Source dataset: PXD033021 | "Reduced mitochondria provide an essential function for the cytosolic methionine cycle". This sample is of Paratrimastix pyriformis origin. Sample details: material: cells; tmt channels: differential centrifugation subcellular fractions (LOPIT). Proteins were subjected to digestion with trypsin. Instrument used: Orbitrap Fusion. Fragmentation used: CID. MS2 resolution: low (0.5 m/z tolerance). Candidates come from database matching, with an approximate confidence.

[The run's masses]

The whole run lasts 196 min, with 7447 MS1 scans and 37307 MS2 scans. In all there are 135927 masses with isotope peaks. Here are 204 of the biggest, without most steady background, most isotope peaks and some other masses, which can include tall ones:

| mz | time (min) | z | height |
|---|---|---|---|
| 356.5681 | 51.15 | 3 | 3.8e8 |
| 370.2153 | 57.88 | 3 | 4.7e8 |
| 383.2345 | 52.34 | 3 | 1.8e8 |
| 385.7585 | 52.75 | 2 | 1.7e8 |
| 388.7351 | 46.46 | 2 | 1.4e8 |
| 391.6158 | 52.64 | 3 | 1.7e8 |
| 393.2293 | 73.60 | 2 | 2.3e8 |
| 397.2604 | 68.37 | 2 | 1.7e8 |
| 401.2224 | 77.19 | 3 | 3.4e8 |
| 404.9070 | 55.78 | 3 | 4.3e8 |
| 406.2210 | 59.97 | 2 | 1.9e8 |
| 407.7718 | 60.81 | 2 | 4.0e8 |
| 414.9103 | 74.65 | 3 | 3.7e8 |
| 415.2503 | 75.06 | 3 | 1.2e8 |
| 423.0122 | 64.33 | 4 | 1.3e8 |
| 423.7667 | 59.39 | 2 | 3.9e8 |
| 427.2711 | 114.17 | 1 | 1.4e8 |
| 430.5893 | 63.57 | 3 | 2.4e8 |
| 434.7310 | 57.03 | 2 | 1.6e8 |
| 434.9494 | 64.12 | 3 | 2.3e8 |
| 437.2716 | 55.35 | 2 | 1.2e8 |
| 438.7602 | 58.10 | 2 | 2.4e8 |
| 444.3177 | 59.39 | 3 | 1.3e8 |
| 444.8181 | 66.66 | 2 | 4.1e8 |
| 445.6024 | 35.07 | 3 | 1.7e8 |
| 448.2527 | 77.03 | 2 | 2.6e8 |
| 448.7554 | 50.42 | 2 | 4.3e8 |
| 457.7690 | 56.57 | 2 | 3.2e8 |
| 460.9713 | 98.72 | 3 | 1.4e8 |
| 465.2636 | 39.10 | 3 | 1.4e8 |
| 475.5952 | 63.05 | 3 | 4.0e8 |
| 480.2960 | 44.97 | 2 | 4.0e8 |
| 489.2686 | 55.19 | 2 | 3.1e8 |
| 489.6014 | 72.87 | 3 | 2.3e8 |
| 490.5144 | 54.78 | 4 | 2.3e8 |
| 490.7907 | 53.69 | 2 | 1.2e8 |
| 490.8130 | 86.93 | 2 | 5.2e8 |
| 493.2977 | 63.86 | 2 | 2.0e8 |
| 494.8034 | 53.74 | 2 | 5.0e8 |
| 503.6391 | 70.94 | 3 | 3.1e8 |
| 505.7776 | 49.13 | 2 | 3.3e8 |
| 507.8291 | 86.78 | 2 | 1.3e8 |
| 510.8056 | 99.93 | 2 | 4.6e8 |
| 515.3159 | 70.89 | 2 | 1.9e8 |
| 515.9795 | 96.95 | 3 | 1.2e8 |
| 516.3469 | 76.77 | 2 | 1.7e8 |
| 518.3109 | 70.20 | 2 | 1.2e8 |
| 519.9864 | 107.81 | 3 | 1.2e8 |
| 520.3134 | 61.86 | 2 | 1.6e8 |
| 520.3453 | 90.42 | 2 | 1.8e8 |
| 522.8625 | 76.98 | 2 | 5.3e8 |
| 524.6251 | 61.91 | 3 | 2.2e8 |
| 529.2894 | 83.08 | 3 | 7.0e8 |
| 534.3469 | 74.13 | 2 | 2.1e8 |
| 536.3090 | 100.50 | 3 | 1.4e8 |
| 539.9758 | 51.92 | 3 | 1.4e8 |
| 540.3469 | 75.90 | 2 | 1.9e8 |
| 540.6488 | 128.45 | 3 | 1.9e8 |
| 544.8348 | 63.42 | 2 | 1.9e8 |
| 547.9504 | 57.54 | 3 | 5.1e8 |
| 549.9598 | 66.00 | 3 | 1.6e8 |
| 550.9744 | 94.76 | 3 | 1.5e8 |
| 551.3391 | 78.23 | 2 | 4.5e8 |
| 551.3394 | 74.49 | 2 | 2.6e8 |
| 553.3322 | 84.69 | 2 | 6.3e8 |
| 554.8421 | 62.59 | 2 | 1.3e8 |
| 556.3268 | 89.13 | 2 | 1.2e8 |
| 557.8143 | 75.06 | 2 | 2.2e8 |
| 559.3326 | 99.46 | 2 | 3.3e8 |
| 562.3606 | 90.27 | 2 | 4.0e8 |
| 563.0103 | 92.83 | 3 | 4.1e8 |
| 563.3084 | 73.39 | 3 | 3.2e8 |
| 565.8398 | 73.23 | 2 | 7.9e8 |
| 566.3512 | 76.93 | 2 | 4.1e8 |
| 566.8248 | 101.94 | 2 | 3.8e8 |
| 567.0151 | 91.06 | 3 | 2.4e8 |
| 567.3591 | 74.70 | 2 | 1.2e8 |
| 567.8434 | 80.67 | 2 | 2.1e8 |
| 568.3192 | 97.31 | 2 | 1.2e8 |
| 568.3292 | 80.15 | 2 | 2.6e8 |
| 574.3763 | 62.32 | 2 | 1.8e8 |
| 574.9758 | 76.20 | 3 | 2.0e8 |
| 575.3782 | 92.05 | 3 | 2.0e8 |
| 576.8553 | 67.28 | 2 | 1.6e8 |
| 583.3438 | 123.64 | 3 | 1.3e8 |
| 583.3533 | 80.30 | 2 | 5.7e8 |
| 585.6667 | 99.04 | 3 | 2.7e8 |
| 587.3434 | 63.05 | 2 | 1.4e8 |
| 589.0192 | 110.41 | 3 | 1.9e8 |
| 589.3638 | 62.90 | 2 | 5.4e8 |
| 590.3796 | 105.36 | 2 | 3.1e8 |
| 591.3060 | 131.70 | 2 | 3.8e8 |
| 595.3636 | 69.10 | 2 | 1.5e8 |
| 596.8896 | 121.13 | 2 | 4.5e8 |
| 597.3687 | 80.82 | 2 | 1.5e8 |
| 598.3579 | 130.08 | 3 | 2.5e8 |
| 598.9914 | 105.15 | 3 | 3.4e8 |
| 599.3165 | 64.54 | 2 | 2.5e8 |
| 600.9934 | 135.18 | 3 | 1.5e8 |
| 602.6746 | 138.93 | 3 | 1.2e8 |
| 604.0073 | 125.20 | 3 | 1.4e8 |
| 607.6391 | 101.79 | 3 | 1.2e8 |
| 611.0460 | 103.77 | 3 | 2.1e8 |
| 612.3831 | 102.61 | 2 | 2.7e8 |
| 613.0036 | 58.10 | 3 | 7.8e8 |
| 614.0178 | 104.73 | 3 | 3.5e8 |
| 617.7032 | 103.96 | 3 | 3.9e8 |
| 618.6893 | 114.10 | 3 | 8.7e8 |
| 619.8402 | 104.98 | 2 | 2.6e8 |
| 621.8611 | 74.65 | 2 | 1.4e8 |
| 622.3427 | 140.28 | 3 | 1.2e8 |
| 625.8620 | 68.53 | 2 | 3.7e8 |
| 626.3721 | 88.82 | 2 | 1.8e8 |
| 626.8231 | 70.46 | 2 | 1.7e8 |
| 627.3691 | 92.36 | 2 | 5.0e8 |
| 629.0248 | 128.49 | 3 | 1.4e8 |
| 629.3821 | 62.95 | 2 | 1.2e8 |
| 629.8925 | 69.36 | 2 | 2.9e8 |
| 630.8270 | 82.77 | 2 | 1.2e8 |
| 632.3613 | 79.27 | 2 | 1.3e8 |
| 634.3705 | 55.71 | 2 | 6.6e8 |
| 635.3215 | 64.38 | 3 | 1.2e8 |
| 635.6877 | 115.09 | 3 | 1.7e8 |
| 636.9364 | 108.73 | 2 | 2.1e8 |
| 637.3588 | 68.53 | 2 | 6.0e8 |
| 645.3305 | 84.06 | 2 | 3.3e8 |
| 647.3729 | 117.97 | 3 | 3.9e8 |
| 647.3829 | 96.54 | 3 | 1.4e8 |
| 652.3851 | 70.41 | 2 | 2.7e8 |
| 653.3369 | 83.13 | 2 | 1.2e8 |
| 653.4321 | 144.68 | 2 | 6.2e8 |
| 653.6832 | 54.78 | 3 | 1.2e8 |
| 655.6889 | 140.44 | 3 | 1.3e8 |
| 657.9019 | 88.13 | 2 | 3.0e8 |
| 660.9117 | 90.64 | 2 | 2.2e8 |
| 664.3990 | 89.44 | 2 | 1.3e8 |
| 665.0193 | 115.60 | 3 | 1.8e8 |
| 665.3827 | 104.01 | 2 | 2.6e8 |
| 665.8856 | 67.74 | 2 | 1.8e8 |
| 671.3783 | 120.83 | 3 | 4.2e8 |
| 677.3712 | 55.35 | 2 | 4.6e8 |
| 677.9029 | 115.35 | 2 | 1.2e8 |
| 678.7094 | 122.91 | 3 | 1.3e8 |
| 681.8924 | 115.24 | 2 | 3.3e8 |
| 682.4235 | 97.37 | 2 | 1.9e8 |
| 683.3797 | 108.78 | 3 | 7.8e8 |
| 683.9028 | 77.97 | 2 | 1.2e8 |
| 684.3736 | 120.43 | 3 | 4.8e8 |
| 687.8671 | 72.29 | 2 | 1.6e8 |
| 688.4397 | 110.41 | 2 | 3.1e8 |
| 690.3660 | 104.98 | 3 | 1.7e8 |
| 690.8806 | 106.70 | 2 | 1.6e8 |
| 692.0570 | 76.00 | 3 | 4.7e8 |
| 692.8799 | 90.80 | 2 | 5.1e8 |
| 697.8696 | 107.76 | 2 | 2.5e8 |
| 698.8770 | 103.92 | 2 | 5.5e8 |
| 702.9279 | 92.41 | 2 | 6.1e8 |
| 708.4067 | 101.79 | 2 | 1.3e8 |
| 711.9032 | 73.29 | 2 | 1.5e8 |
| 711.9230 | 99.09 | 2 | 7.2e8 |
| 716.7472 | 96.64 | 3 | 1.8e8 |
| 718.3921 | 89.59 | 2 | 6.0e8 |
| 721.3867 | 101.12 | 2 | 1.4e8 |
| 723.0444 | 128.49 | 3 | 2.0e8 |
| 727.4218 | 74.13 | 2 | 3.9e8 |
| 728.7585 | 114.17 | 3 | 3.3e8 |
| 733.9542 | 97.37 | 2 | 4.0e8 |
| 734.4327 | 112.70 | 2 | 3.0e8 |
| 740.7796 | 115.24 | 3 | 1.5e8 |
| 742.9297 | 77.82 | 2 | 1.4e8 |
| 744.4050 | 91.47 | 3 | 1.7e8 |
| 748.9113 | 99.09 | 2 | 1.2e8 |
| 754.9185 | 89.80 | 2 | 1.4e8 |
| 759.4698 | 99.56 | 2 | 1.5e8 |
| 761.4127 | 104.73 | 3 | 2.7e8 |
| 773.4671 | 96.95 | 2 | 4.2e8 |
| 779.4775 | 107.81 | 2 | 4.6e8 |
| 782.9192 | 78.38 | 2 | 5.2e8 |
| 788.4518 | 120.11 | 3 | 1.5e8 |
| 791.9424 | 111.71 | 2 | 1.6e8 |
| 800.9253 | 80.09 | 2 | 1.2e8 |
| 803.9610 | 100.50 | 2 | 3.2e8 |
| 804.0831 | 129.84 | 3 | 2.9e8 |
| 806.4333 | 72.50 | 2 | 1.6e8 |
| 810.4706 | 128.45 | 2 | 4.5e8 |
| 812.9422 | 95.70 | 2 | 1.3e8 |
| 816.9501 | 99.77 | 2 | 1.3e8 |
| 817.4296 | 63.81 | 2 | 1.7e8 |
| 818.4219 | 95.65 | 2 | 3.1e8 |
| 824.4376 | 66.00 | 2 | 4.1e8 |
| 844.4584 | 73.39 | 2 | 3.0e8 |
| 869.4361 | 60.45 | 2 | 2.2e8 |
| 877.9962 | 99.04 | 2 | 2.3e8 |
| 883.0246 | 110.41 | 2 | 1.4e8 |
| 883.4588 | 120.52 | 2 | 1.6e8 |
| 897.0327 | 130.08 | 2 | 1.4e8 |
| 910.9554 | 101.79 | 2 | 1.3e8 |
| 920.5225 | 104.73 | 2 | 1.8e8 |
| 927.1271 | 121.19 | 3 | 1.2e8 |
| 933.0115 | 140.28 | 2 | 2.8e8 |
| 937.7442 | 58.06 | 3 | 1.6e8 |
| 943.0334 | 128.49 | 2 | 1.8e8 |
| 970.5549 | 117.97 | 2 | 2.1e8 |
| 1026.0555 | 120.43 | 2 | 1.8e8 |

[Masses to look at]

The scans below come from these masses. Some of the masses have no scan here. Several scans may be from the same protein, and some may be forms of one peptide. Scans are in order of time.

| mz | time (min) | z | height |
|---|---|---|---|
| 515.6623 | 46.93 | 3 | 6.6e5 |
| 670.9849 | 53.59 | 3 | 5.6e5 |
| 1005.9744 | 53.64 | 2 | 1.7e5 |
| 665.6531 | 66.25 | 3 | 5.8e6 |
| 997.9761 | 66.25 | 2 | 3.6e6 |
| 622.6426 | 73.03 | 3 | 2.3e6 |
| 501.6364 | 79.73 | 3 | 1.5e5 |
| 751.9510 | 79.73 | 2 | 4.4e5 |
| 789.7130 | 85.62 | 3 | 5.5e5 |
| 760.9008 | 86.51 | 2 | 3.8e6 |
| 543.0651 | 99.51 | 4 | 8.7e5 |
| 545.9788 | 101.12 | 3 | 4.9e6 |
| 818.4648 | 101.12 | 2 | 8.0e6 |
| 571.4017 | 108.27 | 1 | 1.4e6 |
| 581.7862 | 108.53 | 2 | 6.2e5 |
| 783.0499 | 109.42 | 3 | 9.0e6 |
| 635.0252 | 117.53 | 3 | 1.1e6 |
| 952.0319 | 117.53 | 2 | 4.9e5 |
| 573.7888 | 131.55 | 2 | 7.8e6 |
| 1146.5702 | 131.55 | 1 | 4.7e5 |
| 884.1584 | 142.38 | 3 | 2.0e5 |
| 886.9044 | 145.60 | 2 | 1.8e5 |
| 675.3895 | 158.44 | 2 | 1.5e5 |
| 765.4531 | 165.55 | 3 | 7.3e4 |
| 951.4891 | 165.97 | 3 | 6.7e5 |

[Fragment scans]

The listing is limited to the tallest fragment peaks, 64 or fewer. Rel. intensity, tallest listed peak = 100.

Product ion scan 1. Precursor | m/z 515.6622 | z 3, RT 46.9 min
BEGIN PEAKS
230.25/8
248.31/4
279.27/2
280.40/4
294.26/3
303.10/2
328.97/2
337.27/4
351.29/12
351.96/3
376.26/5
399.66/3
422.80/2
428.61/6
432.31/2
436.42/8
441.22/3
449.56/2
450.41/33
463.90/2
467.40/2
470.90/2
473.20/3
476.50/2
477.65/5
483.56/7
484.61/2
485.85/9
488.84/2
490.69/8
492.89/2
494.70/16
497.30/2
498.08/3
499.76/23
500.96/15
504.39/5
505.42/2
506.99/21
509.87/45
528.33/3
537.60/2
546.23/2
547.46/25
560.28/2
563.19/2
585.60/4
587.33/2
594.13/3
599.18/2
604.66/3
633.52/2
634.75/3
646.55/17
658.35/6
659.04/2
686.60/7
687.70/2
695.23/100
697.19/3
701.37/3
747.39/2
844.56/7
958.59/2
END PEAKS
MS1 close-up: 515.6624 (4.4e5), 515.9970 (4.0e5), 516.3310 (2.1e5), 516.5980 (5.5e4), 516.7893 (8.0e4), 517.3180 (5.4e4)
Proposed peptide: [TMT6plex]-K[TMT6plex]NPTVGNK[TMT6plex]
Match confidence: firm, 99%
Fragment matches: y3 +GNK[TMT6plex] = 547.46, y4 +V = 646.55, y6 +PT = 844.56, b2²⁺ +[TMT6plex]-K[TMT6plex]N = 351.29, b4²⁺ +PT = 450.41, b5²⁺ +V = 499.76, b7²⁺ +GN = 585.60, prec-H2O³⁺ = 509.87

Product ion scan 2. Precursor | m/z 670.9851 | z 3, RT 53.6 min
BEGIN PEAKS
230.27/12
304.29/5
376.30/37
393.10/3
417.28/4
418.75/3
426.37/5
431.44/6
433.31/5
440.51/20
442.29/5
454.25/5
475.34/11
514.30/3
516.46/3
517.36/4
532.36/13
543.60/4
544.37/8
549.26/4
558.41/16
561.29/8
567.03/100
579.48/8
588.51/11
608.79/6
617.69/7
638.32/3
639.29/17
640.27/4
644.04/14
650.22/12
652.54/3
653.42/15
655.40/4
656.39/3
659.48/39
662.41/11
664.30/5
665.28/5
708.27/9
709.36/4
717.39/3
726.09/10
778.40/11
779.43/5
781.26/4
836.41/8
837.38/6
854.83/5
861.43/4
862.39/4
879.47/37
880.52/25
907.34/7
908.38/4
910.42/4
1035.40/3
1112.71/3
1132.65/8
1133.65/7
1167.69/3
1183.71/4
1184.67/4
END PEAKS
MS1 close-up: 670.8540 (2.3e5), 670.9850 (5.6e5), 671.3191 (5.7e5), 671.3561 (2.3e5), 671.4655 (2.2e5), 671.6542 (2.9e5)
Proposed peptide: [TMT6plex]-GYVDNTPQAQM[Oxidation]QEER
Match confidence: firm, 99%
Fragment matches: y2 +ER = 304.29, y3 +E = 433.31, y4 +Q = 561.29, y5 +M[Oxidation] = 708.27, y6 +Q = 836.41, y6²⁺ = 418.75, y7 +A = 907.34, y7²⁺ = 454.25, y8 +Q = 1035.40, y9 +P = 1132.65, y9²⁺ = 567.03, b3 +[TMT6plex]-GYV = 549.26, b4 +D = 664.30, b5 +N = 778.40, b6 +T = 879.47, b6²⁺ = 440.51, b9²⁺ +PQA = 588.51, b10²⁺ +Q = 652.54, b11²⁺ +M[Oxidation] = 726.09, b3-NH3 = 532.36, b6-H2O = 861.43, b6-NH3 = 862.39, y5 13C = 709.36, b5 13C = 779.43, b6 13C = 880.52, y7 13C = 908.38

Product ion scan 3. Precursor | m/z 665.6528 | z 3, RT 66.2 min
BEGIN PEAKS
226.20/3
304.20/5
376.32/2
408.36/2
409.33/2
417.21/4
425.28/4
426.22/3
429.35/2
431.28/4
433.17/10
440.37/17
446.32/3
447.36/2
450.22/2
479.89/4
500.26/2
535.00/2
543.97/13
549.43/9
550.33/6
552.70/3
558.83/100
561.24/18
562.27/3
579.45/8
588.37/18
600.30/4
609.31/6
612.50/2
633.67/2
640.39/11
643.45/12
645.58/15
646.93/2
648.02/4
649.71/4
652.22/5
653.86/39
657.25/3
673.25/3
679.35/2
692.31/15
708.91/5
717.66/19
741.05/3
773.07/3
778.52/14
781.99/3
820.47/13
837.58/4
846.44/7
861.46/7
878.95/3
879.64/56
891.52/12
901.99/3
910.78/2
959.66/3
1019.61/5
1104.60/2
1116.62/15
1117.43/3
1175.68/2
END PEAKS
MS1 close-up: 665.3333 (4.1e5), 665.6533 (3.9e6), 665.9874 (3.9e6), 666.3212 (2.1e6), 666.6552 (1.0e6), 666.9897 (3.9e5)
Against scan 2, this peptide measures about 16.00 Da lighter. The peaks in common include scan 2's b3, b5, b6, b6²⁺, b9²⁺, y2, y3 and y4. Moved by the same mass, divided by the ion's charge: that scan's y5 to 692.31, y6 to 820.47, y7 to 891.52, y7²⁺ to 446.32, y8 to 1019.61.
Proposed peptide: [TMT6plex]-GYVDNTPQAQMQEER
Match confidence: firm, 99%
Fragment matches: y2 +ER = 304.20, y3 +E = 433.17, y4 +Q = 561.24, y5 +M = 692.31, y6 +Q = 820.47, y7 +A = 891.52, y7²⁺ = 446.32, y8 +Q = 1019.61, y9 +P = 1116.62, y9²⁺ = 558.83, y10²⁺ +T = 609.31, b3 +[TMT6plex]-GYV = 549.43, b5 +DN = 778.52, b6 +T = 879.64, b6²⁺ = 440.37, b8 +PQ = 1104.60, b9 +A = 1175.68, b9²⁺ = 588.37, b12²⁺ +QMQ = 781.99, b7-H2O²⁺ = 479.89, b8-H2O²⁺ = 543.97, b10-H2O²⁺ = 643.45, b11-H2O²⁺ = 708.91, b14-H2O²⁺ = 901.99, y4 13C = 562.27, y9 13C = 1117.43

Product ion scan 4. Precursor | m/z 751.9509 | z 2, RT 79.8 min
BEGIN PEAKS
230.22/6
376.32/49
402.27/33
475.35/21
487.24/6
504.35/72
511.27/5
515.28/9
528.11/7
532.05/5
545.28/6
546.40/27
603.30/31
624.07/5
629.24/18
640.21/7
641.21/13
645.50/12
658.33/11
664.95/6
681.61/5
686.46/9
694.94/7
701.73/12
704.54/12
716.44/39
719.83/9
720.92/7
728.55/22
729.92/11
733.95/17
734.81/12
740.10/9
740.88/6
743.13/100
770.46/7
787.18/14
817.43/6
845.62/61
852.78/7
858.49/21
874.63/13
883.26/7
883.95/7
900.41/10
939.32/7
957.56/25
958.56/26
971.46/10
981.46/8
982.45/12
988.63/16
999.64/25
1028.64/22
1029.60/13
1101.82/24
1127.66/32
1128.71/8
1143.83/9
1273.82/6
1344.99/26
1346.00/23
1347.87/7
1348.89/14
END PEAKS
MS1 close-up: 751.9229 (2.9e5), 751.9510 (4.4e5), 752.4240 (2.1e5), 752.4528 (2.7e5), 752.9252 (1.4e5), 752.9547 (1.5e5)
Proposed peptide: [TMT6plex]-GDLNGTAVAVK[TMT6plex]
Match confidence: firm, 99%
Fragment matches: y1 +K[TMT6plex] = 376.32, y2 +V = 475.35, y3 +A = 546.40, y4 +V = 645.50, y5 +A = 716.44, y6 +T = 817.43, y7 +G = 874.63, y8 +N = 988.63, y9 +L = 1101.82, b2 +[TMT6plex]-GD = 402.27, b3 +L = 515.28, b4 +N = 629.24, b5 +G = 686.46, b7 +TA = 858.49, b8 +V = 957.56, b9 +A = 1028.64, b10 +V = 1127.66, b6-NH3 = 770.46, a3 = 487.24, prec-H2O²⁺ = 743.13, b9 13C = 1029.60, b10 13C = 1128.71

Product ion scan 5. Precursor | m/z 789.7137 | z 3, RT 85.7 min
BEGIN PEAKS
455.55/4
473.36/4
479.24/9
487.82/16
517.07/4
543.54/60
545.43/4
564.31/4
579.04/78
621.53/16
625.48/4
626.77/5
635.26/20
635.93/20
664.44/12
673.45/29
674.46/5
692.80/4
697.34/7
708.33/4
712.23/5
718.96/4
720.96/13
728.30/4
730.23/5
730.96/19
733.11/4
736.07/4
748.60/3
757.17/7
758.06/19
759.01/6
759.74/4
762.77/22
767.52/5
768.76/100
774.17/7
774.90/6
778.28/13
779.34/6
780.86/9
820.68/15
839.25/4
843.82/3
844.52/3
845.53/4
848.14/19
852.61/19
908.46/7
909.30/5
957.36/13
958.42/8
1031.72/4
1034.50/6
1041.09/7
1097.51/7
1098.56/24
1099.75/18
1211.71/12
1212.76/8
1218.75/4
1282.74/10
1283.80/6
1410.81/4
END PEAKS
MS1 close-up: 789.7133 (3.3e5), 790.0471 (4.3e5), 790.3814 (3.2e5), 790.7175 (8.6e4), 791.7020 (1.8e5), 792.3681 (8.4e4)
Proposed peptide: [TMT6plex]-ENAEFHQAIW[Trp->Kynurenin]EDM[Oxidation]QTLR
Match confidence: good, 90%
Fragment matches: y5 = 664.44, y7 +ED = 908.46, y8 +W[Trp->Kynurenin] = 1098.56, y9 +I = 1211.71, y10 +A = 1282.74, y11 +Q = 1410.81, y13²⁺ +FH = 848.14, b2 +[TMT6plex]-EN = 473.36, b4 +AE = 673.45, b6²⁺ +FH = 479.24, b7²⁺ +Q = 543.54, b8²⁺ +A = 579.04, b9²⁺ +I = 635.26, b12²⁺ +W[Trp->Kynurenin]ED = 852.61, b4 13C = 674.46, y7 13C = 909.30, y8 13C = 1099.75, y9 13C = 1212.76, y10 13C = 1283.80

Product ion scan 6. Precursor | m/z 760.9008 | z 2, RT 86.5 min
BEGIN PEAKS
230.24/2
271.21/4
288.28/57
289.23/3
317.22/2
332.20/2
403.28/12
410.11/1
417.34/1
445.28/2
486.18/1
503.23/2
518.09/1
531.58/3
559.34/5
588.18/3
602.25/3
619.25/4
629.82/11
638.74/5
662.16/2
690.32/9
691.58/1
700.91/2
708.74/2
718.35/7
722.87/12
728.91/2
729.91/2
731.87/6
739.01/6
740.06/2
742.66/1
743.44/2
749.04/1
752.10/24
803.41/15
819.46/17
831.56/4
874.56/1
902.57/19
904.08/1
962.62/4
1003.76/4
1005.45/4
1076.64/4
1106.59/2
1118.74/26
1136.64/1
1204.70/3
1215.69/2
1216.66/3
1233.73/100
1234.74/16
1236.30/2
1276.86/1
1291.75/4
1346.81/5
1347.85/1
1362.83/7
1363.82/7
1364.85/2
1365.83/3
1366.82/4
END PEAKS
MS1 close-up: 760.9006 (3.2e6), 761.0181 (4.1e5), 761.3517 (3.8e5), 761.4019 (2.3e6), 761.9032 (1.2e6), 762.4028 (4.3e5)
Proposed peptide: [TMT6plex]-SQNMLVTDDLR
Match confidence: firm, 99%
Fragment matches: y2 +LR = 288.28, y3 +D = 403.28, y5 +TD = 619.25, y6 +V = 718.35, y7 +L = 831.56, y8 +M = 962.62, y9 +N = 1076.64, y10 +Q = 1204.70, b1 +[TMT6plex]-S = 317.22, b2 +Q = 445.28, b3 +N = 559.34, b4 +M = 690.32, b5 +L = 803.41, b6 +V = 902.57, b7 +T = 1003.76, b8 +D = 1118.74, b9 +D = 1233.73, b10 +L = 1346.81, y2-NH3 = 271.21, y5-NH3 = 602.25, b9-H2O = 1215.69, b9-NH3 = 1216.66, prec-H2O²⁺ = 752.10, b9 13C = 1234.74, b10 13C = 1347.85

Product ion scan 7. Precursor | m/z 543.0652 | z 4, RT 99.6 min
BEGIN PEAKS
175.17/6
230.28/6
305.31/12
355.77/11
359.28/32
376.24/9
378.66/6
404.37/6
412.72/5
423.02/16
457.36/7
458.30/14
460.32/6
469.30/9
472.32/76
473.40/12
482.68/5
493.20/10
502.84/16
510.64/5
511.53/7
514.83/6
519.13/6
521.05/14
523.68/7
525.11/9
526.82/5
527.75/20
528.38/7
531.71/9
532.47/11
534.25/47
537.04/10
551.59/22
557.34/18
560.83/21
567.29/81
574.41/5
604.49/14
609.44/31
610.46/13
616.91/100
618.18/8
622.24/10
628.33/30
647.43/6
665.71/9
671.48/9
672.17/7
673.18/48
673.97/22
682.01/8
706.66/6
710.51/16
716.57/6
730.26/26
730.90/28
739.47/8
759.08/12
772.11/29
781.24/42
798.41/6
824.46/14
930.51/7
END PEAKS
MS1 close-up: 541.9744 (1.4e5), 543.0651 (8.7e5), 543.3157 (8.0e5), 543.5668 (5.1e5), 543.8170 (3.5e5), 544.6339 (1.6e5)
Proposed peptide: [TMT6plex]-K[TMT6plex]WAC[Carbamidomethyl]EVLNTHLALR
Match confidence: firm, 99%
Fragment matches: y1 +R = 175.17, y3 +AL = 359.28, y4 +L = 472.32, y5 +H = 609.44, y5²⁺ = 305.31, y6 +T = 710.51, y6²⁺ = 355.77, y7 +N = 824.46, y7²⁺ = 412.72, y8²⁺ +L = 469.30, y9²⁺ +V = 519.13, b3²⁺ +[TMT6plex]-K[TMT6plex]WA = 423.02, b4²⁺ +C[Carbamidomethyl] = 502.84, b6²⁺ +EV = 616.91, b7²⁺ +L = 673.18, b8²⁺ +N = 730.90, b9²⁺ +T = 781.24, b12³⁺ +HLA = 628.33, y10-H2O²⁺ = 574.41, b9-H2O²⁺ = 772.11, y4 13C = 473.40, y5 13C = 610.46

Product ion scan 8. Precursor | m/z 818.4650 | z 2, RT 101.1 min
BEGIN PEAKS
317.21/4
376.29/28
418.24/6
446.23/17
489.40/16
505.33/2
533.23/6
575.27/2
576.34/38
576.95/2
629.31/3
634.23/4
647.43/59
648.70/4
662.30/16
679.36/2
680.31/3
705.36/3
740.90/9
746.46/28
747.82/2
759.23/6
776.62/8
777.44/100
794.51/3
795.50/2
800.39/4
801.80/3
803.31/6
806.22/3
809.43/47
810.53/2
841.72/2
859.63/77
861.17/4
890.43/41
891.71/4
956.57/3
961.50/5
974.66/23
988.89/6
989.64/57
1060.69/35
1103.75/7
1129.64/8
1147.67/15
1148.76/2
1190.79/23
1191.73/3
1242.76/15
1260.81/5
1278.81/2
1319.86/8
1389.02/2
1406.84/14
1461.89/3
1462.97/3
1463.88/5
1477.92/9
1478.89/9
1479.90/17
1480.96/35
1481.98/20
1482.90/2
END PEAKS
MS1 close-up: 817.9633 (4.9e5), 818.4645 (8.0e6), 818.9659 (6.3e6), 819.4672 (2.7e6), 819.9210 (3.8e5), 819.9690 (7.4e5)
Proposed peptide: [TMT6plex]-SESEDLVASLK[TMT6plex]
Match confidence: firm, 99%
Fragment matches: y1 +K[TMT6plex] = 376.29, y2 +L = 489.40, y3 +S = 576.34, y4 +A = 647.43, y5 +V = 746.46, y6 +L = 859.63, y7 +D = 974.66, y8 +E = 1103.75, y9 +S = 1190.79, y10 +E = 1319.86, b1 +[TMT6plex]-S = 317.21, b2 +E = 446.23, b3 +S = 533.23, b4 +E = 662.30, b5 +D = 777.44, b6 +L = 890.43, b7 +V = 989.64, b8 +A = 1060.69, b9 +S = 1147.67, b10 +L = 1260.81, y4-H2O = 629.31, y6-H2O = 841.72, y7-H2O = 956.57, b5-H2O = 759.23, b9-H2O = 1129.64, b10-H2O = 1242.76, a2 = 418.24, a3 = 505.33, a4 = 634.23, a7 = 961.50, prec-H2O²⁺ = 809.43, b9 13C = 1148.76, y9 13C = 1191.73

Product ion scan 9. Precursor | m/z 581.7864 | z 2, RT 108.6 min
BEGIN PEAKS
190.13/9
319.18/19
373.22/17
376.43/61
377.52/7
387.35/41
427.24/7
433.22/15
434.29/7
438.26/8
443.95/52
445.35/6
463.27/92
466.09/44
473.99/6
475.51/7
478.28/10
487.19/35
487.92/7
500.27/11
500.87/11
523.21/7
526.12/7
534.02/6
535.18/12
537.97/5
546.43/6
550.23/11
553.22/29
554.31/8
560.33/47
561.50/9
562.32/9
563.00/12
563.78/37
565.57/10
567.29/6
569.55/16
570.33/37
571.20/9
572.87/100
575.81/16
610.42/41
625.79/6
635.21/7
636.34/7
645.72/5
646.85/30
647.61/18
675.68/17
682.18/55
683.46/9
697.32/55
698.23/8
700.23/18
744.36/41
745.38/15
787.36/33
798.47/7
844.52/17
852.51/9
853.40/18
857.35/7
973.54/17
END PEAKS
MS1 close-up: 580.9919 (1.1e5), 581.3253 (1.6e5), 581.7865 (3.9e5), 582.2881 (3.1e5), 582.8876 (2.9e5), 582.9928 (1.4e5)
Proposed peptide: [Acetyl]-M[Oxidation]EFSFSK[TMT6plex]
Match confidence: firm, 99%
Fragment matches: y1 +K[TMT6plex] = 376.43, y2 +S = 463.27, y3 +F = 610.42, y4 +S = 697.32, y5 +F = 844.52, y6 +E = 973.54, y6²⁺ = 487.19, b1 +[Acetyl]-M[Oxidation] = 190.13, b2 +E = 319.18, b3 +F = 466.09, b4 +S = 553.22, b5 +F = 700.23, b6 +S = 787.36, y2-H2O = 445.35, b4-H2O = 535.18, b5-H2O = 682.18, a3 = 438.26, prec-H2O²⁺ = 572.87, y1 13C = 377.52, b4 13C = 554.31, y4 13C = 698.23

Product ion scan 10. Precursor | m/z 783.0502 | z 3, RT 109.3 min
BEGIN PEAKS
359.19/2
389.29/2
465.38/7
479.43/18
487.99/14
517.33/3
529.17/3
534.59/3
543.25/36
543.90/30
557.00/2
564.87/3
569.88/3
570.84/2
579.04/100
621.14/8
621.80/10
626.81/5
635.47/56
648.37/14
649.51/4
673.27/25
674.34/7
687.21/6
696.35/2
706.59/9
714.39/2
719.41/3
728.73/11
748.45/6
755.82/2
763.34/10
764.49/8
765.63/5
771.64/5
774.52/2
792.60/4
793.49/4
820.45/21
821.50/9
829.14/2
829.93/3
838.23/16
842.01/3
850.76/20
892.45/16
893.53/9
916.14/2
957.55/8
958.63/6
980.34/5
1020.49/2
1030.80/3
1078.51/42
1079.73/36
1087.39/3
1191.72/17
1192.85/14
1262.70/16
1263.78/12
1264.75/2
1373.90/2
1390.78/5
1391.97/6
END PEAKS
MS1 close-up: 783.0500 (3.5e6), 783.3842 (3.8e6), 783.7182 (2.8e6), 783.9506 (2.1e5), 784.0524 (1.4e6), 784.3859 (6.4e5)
Compared with scan 5, the neutral mass is about 19.99 Da lighter. Recurring here: scan 5's b4, b6²⁺, b7²⁺, b8²⁺ and b9²⁺. Shifted by that mass, divided by the ion's charge: scan 5's y8 to 1078.51, y9 to 1191.72, y10 to 1262.70, y11 to 1390.78, y13²⁺ to 838.23.
Proposed peptide: [TMT6plex]-ENAEFHQAIWEDMQTLR
Match confidence: firm, 99%
Fragment matches: y3 +TLR = 389.29, y4 +Q = 517.33, y5 +M = 648.37, y6 +D = 763.34, y7 +E = 892.45, y8 +W = 1078.51, y9 +I = 1191.72, y10 +A = 1262.70, y11 +Q = 1390.78, y13²⁺ +FH = 838.23, b1 +[TMT6plex]-E = 359.19, b4 +NAE = 673.27, b5 +F = 820.45, b6 +H = 957.55, b6²⁺ = 479.43, b7²⁺ +Q = 543.25, b8²⁺ +A = 579.04, b9²⁺ +I = 635.47, b10²⁺ +W = 728.73, b12²⁺ +ED = 850.76, b15²⁺ +MQT = 1030.80, b8-H2O²⁺ = 569.88, b10-H2O²⁺ = 719.41, y5 13C = 649.51, b4 13C = 674.34, b5 13C = 821.50, y7 13C = 893.53, b6 13C = 958.63, y9 13C = 1192.85, y10 13C = 1263.78

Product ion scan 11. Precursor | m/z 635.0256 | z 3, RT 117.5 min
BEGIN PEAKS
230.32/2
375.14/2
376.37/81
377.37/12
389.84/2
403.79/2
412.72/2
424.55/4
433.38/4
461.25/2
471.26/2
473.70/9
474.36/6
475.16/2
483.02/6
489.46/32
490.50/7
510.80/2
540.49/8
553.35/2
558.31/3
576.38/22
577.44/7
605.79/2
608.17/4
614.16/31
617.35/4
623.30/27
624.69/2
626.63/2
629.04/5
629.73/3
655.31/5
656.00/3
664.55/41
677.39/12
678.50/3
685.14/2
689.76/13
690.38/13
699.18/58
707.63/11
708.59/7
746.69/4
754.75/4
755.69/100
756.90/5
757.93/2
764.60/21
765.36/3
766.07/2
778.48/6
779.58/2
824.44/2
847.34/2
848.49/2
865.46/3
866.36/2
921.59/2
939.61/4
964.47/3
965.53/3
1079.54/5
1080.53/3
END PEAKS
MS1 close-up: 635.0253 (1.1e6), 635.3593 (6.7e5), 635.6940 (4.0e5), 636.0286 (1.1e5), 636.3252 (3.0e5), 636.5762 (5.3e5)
Proposed peptide: [TMT6plex]-SYQVASVDFTSLK[TMT6plex]
Match confidence: firm, 99%
Fragment matches: y1 +K[TMT6plex] = 376.37, y2 +L = 489.46, y3 +S = 576.38, y4 +T = 677.39, y5 +F = 824.44, y6 +D = 939.61, b4 = 707.63, b5 +A = 778.48, b6 +S = 865.46, b6²⁺ = 433.38, b7 +V = 964.47, b7²⁺ = 483.02, b8 +D = 1079.54, b8²⁺ = 540.49, b9²⁺ +F = 614.16, b10²⁺ +T = 664.55, b12²⁺ +SL = 764.60, b4-NH3 = 690.38, b7-H2O²⁺ = 473.70, b11-H2O²⁺ = 699.18, b12-H2O²⁺ = 755.69, y1 13C = 377.37, y2 13C = 490.50, y3 13C = 577.44, y4 13C = 678.50, b5 13C = 779.58, b6 13C = 866.36, b8 13C = 1080.53

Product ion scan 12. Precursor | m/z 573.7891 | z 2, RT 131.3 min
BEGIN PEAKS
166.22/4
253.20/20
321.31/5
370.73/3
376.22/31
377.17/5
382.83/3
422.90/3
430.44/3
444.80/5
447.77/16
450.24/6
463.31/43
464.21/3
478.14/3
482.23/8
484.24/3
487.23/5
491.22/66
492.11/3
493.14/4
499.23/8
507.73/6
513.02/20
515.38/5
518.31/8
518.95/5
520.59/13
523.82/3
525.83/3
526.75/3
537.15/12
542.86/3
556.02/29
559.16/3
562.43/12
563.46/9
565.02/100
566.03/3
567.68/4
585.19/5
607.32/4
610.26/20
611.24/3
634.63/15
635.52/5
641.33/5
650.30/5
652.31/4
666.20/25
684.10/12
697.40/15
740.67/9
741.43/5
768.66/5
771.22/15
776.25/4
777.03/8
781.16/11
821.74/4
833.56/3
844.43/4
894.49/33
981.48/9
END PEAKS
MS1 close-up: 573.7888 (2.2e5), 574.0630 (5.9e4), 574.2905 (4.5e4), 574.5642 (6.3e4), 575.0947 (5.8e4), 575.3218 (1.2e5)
Against scan 9, the neutral mass is about 15.99 Da lighter. The peaks in common include that scan's y1, y2, y3, y4, y5 and y6²⁺. Moved by the same mass: scan 9's b3 to 450.24, b4 to 537.15, b5 to 684.10, b6 to 771.22.
Proposed peptide: [Acetyl]-MEFSFSK[TMT6plex]
Match confidence: firm, 99%
Fragment matches: y1 +K[TMT6plex] = 376.22, y2 +S = 463.31, y3 +F = 610.26, y4 +S = 697.40, y5 +F = 844.43, y6²⁺ +E = 487.23, b3 +[Acetyl]-MEF = 450.24, b4 +S = 537.15, b5 +F = 684.10, b6 +S = 771.22, b5-H2O = 666.20, prec-H2O²⁺ = 565.02, y1 13C = 377.17, y2 13C = 464.21, y3 13C = 611.24

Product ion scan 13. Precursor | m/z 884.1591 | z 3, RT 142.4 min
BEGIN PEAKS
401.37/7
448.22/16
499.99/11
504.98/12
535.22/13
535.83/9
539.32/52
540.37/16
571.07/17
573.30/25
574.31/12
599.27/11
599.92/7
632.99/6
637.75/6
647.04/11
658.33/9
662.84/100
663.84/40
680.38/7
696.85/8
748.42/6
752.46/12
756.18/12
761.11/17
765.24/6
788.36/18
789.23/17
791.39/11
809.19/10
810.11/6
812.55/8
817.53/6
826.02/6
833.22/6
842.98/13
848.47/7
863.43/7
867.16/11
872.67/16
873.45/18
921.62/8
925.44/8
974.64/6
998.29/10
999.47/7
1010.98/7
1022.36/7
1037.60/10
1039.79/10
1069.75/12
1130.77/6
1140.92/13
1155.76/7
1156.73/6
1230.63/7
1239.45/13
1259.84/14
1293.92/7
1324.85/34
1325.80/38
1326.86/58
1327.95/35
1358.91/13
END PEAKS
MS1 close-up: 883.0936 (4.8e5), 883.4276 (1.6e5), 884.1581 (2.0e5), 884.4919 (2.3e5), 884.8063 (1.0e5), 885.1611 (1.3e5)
Proposed peptide: [TMT6plex]-LPVPPPPAAAGEPGC[Carbamidomethyl]QPLVGDLIR
Match confidence: good, 90%
Fragment matches: y3 +LIR = 401.37, y5 +GD = 573.30, y12 = 1324.85, y12²⁺ = 662.84, y14²⁺ +GE = 756.18, y15²⁺ +A = 791.39, b3 +[TMT6plex]-LPV = 539.32, b9 = 1069.75, b10 +A = 1140.92, b10²⁺ = 571.07, b12 +GE = 1326.86, b19²⁺ = 1039.79, b3 13C = 540.37, y5 13C = 574.31, b12 13C = 1327.95

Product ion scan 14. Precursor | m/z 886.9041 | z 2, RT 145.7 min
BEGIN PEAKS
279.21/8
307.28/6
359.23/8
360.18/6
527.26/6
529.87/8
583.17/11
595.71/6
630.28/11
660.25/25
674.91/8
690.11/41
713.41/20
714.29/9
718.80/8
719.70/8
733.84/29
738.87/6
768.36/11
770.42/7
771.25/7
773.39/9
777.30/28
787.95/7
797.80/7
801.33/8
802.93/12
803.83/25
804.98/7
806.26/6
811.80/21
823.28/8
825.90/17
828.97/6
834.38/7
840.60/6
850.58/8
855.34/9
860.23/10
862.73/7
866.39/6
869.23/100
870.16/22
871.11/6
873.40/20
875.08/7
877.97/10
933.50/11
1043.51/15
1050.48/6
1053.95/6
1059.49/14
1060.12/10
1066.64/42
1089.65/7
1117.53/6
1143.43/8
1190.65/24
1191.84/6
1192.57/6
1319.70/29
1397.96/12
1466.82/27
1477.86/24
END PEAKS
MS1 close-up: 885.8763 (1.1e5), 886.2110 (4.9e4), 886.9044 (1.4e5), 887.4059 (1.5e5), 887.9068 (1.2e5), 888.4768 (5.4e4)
Proposed peptide: [TMT6plex]-ASEIDQWMEFSSN
Match confidence: firm, 99%
Fragment matches: y3 +SSN = 307.28, y5 +EF = 583.17, y9 = 1143.43, b4 = 630.28, b6 +DQ = 873.40, b7 +W = 1059.49, b8 +M = 1190.65, b9 +E = 1319.70, b6-H2O = 855.34, prec-H2O²⁺ = 877.97, b8 13C = 1191.84

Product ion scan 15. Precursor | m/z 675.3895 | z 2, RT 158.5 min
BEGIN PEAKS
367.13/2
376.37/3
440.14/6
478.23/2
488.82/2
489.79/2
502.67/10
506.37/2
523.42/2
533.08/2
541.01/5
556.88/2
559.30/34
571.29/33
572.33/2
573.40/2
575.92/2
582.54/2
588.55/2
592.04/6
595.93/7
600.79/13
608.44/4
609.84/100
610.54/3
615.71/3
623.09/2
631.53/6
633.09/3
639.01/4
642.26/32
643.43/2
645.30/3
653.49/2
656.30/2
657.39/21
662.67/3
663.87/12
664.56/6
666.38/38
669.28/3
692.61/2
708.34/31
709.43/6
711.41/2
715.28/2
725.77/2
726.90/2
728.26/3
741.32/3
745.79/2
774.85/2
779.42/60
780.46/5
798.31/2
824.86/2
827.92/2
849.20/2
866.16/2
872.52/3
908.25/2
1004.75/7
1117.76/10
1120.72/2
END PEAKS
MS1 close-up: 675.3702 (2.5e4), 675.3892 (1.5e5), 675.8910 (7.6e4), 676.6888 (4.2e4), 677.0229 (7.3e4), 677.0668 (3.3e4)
Proposed peptide: [TMT6plex]-TFMVAPQLTL
Match confidence: firm, 99%
Fragment matches: y5 = 571.29, y6 +A = 642.26, y7 +V = 741.32, y8 +M = 872.52, b2 +[TMT6plex]-TF = 478.23, b4 +MV = 708.34, b5 +A = 779.42, b8 +PQL = 1117.76, prec-H2O²⁺ = 666.38, y5 13C = 572.33, y6 13C = 643.43, b4 13C = 709.43, b5 13C = 780.46

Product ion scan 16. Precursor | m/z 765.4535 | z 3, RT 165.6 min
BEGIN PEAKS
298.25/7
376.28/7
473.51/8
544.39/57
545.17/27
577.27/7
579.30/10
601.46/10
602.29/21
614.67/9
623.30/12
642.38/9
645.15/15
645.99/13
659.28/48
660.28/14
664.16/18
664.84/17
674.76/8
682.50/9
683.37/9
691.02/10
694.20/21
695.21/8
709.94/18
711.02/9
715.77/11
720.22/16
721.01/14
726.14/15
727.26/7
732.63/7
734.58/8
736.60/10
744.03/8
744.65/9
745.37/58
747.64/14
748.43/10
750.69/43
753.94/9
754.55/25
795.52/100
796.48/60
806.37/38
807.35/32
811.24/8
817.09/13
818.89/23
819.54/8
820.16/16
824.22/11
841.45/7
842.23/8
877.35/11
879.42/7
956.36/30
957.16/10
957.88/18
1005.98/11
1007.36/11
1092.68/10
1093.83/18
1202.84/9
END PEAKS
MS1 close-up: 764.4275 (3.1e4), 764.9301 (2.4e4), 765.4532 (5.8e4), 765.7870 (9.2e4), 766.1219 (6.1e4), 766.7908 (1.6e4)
Proposed peptide: [TMT6plex]-EIPLIPISPDLAFDPAK[TMT6plex]
Match confidence: firm, 99%
Fragment matches: y1 +K[TMT6plex] = 376.28, y3 +PA = 544.39, y4 +D = 659.28, y5 +F = 806.37, y6 +A = 877.35, y9²⁺ +PDL = 602.29, y12²⁺ +PIS = 750.69, b4 = 682.50, b5 +I = 795.52, b8 +PIS = 1092.68, b12²⁺ = 745.37, b13²⁺ +F = 818.89, y4-NH3 = 642.38, y4 13C = 660.28, b5 13C = 796.48

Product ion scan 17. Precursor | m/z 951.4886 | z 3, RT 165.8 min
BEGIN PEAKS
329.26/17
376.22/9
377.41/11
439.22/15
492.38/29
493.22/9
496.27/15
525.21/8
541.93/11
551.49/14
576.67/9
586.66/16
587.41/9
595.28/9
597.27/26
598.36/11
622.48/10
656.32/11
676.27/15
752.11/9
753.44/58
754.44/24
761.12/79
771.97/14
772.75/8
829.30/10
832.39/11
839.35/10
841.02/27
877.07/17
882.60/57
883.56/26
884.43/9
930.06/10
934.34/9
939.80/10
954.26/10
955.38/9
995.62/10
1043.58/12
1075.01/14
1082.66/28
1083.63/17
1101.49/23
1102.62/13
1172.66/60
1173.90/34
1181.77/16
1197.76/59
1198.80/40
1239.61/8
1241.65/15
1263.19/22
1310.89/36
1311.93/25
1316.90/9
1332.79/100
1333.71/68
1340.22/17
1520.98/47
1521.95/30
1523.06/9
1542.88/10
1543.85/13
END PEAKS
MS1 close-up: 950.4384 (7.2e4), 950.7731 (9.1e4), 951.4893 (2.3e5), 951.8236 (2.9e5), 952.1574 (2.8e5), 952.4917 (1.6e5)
Proposed peptide: [TMT6plex]-VYPSYDFAC[Carbamidomethyl]PIIDSIEGVTHALR
Match confidence: firm, 99%
Fragment matches: y4 = 496.27, y5 +T = 597.27, y7 +GV = 753.44, y7²⁺ = 377.41, y8 +E = 882.60, y9 +I = 995.62, y10 +S = 1082.66, y10²⁺ = 541.93, y11 +D = 1197.76, y12 +I = 1310.89, y12²⁺ = 656.32, y14 +PI = 1520.98, y14²⁺ = 761.12, y15²⁺ +C[Carbamidomethyl] = 841.02, b1 +[TMT6plex]-V = 329.26, b2 +Y = 492.38, b4 +PS = 676.27, b5 +Y = 839.35, b7 +DF = 1101.49, b8 +A = 1172.66, b9 +C[Carbamidomethyl] = 1332.79, b11 +PI = 1542.88, b11²⁺ = 771.97, y14-H2O²⁺ = 752.11, b2 13C = 493.22, y5 13C = 598.36, y7 13C = 754.44, y8 13C = 883.56, b7 13C = 1102.62, y11 13C = 1198.80, y12 13C = 1311.93, b9 13C = 1333.71, y14 13C = 1521.95

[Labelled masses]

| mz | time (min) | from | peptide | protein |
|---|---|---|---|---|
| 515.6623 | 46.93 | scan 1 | [TMT6plex]-K[TMT6plex]NPTVGNK[TMT6plex] | glutamate--tRNA ligase (A0ABQ8UM84) |
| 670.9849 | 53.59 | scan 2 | [TMT6plex]-GYVDNTPQAQM[Oxidation]QEER | glutamate--tRNA ligase (A0ABQ8UM84) |
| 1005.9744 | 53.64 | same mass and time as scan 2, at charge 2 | [TMT6plex]-GYVDNTPQAQM[Oxidation]QEER | glutamate--tRNA ligase (A0ABQ8UM84) |
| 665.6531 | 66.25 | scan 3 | [TMT6plex]-GYVDNTPQAQMQEER | glutamate--tRNA ligase (A0ABQ8UM84) |
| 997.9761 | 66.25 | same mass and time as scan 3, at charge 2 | [TMT6plex]-GYVDNTPQAQMQEER | glutamate--tRNA ligase (A0ABQ8UM84) |
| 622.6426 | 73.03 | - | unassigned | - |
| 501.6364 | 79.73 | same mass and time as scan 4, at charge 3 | [TMT6plex]-GDLNGTAVAVK[TMT6plex] | Protein kinase domain-containing protein (A0ABQ8UKR7) |
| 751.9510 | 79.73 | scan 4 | [TMT6plex]-GDLNGTAVAVK[TMT6plex] | Protein kinase domain-containing protein (A0ABQ8UKR7) |
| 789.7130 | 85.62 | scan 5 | [TMT6plex]-ENAEFHQAIW[Trp->Kynurenin]EDM[Oxidation]QTLR | glutamate--tRNA ligase (A0ABQ8UM84) |
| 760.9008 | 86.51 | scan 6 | [TMT6plex]-SQNMLVTDDLR | Protein kinase domain-containing protein (A0ABQ8UKR7) |
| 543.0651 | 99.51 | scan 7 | [TMT6plex]-K[TMT6plex]WAC[Carbamidomethyl]EVLNTHLALR | glutamate--tRNA ligase (A0ABQ8UM84) |
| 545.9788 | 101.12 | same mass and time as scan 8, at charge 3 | [TMT6plex]-SESEDLVASLK[TMT6plex] | glutamate--tRNA ligase (A0ABQ8UM84) |
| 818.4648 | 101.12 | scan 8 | [TMT6plex]-SESEDLVASLK[TMT6plex] | glutamate--tRNA ligase (A0ABQ8UM84) |
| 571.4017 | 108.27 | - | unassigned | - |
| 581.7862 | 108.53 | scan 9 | [Acetyl]-M[Oxidation]EFSFSK[TMT6plex] | glutamate--tRNA ligase (A0ABQ8UM84) |
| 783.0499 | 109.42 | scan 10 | [TMT6plex]-ENAEFHQAIWEDMQTLR | glutamate--tRNA ligase (A0ABQ8UM84) |
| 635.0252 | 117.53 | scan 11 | [TMT6plex]-SYQVASVDFTSLK[TMT6plex] | Protein kinase domain-containing protein (A0ABQ8UKR7) |
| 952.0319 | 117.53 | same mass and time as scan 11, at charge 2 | [TMT6plex]-SYQVASVDFTSLK[TMT6plex] | Protein kinase domain-containing protein (A0ABQ8UKR7) |
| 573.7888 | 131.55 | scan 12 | [Acetyl]-MEFSFSK[TMT6plex] | glutamate--tRNA ligase (A0ABQ8UM84) |
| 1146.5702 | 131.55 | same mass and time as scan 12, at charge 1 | [Acetyl]-MEFSFSK[TMT6plex] | glutamate--tRNA ligase (A0ABQ8UM84) |
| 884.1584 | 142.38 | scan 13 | [TMT6plex]-LPVPPPPAAAGEPGC[Carbamidomethyl]QPLVGDLIR | Protein kinase domain-containing protein (A0ABQ8UKR7) |
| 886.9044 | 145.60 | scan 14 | [TMT6plex]-ASEIDQWMEFSSN | glutamate--tRNA ligase (A0ABQ8UM84) |
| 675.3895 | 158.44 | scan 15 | [TMT6plex]-TFMVAPQLTL | glutamate--tRNA ligase (A0ABQ8UM84) |
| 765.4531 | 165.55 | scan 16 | [TMT6plex]-EIPLIPISPDLAFDPAK[TMT6plex] | glutamate--tRNA ligase (A0ABQ8UM84) |
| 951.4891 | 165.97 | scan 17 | [TMT6plex]-VYPSYDFAC[Carbamidomethyl]PIIDSIEGVTHALR | glutamate--tRNA ligase (A0ABQ8UM84) |

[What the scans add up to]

- Scans 1, 2, 3, 5, 7, 8, 9, 10, 12, 14, 15, 16 and 17: 10 peptides of glutamate--tRNA ligase (PAPYR_6554, A0ABQ8UM84). These scans cover residues 1-7, 28-38, 66-78, 94-117, 211-227, 289-305, 334-348, 418-440 and 582-589 of its 756 residues.
- Scans 4, 6, 11 and 13: 4 peptides of Protein kinase domain-containing protein (PAPYR_5073, A0ABQ8UKR7). These scans cover residues 378-390, 406-416, 564-574 and 652-675 of its 796 residues.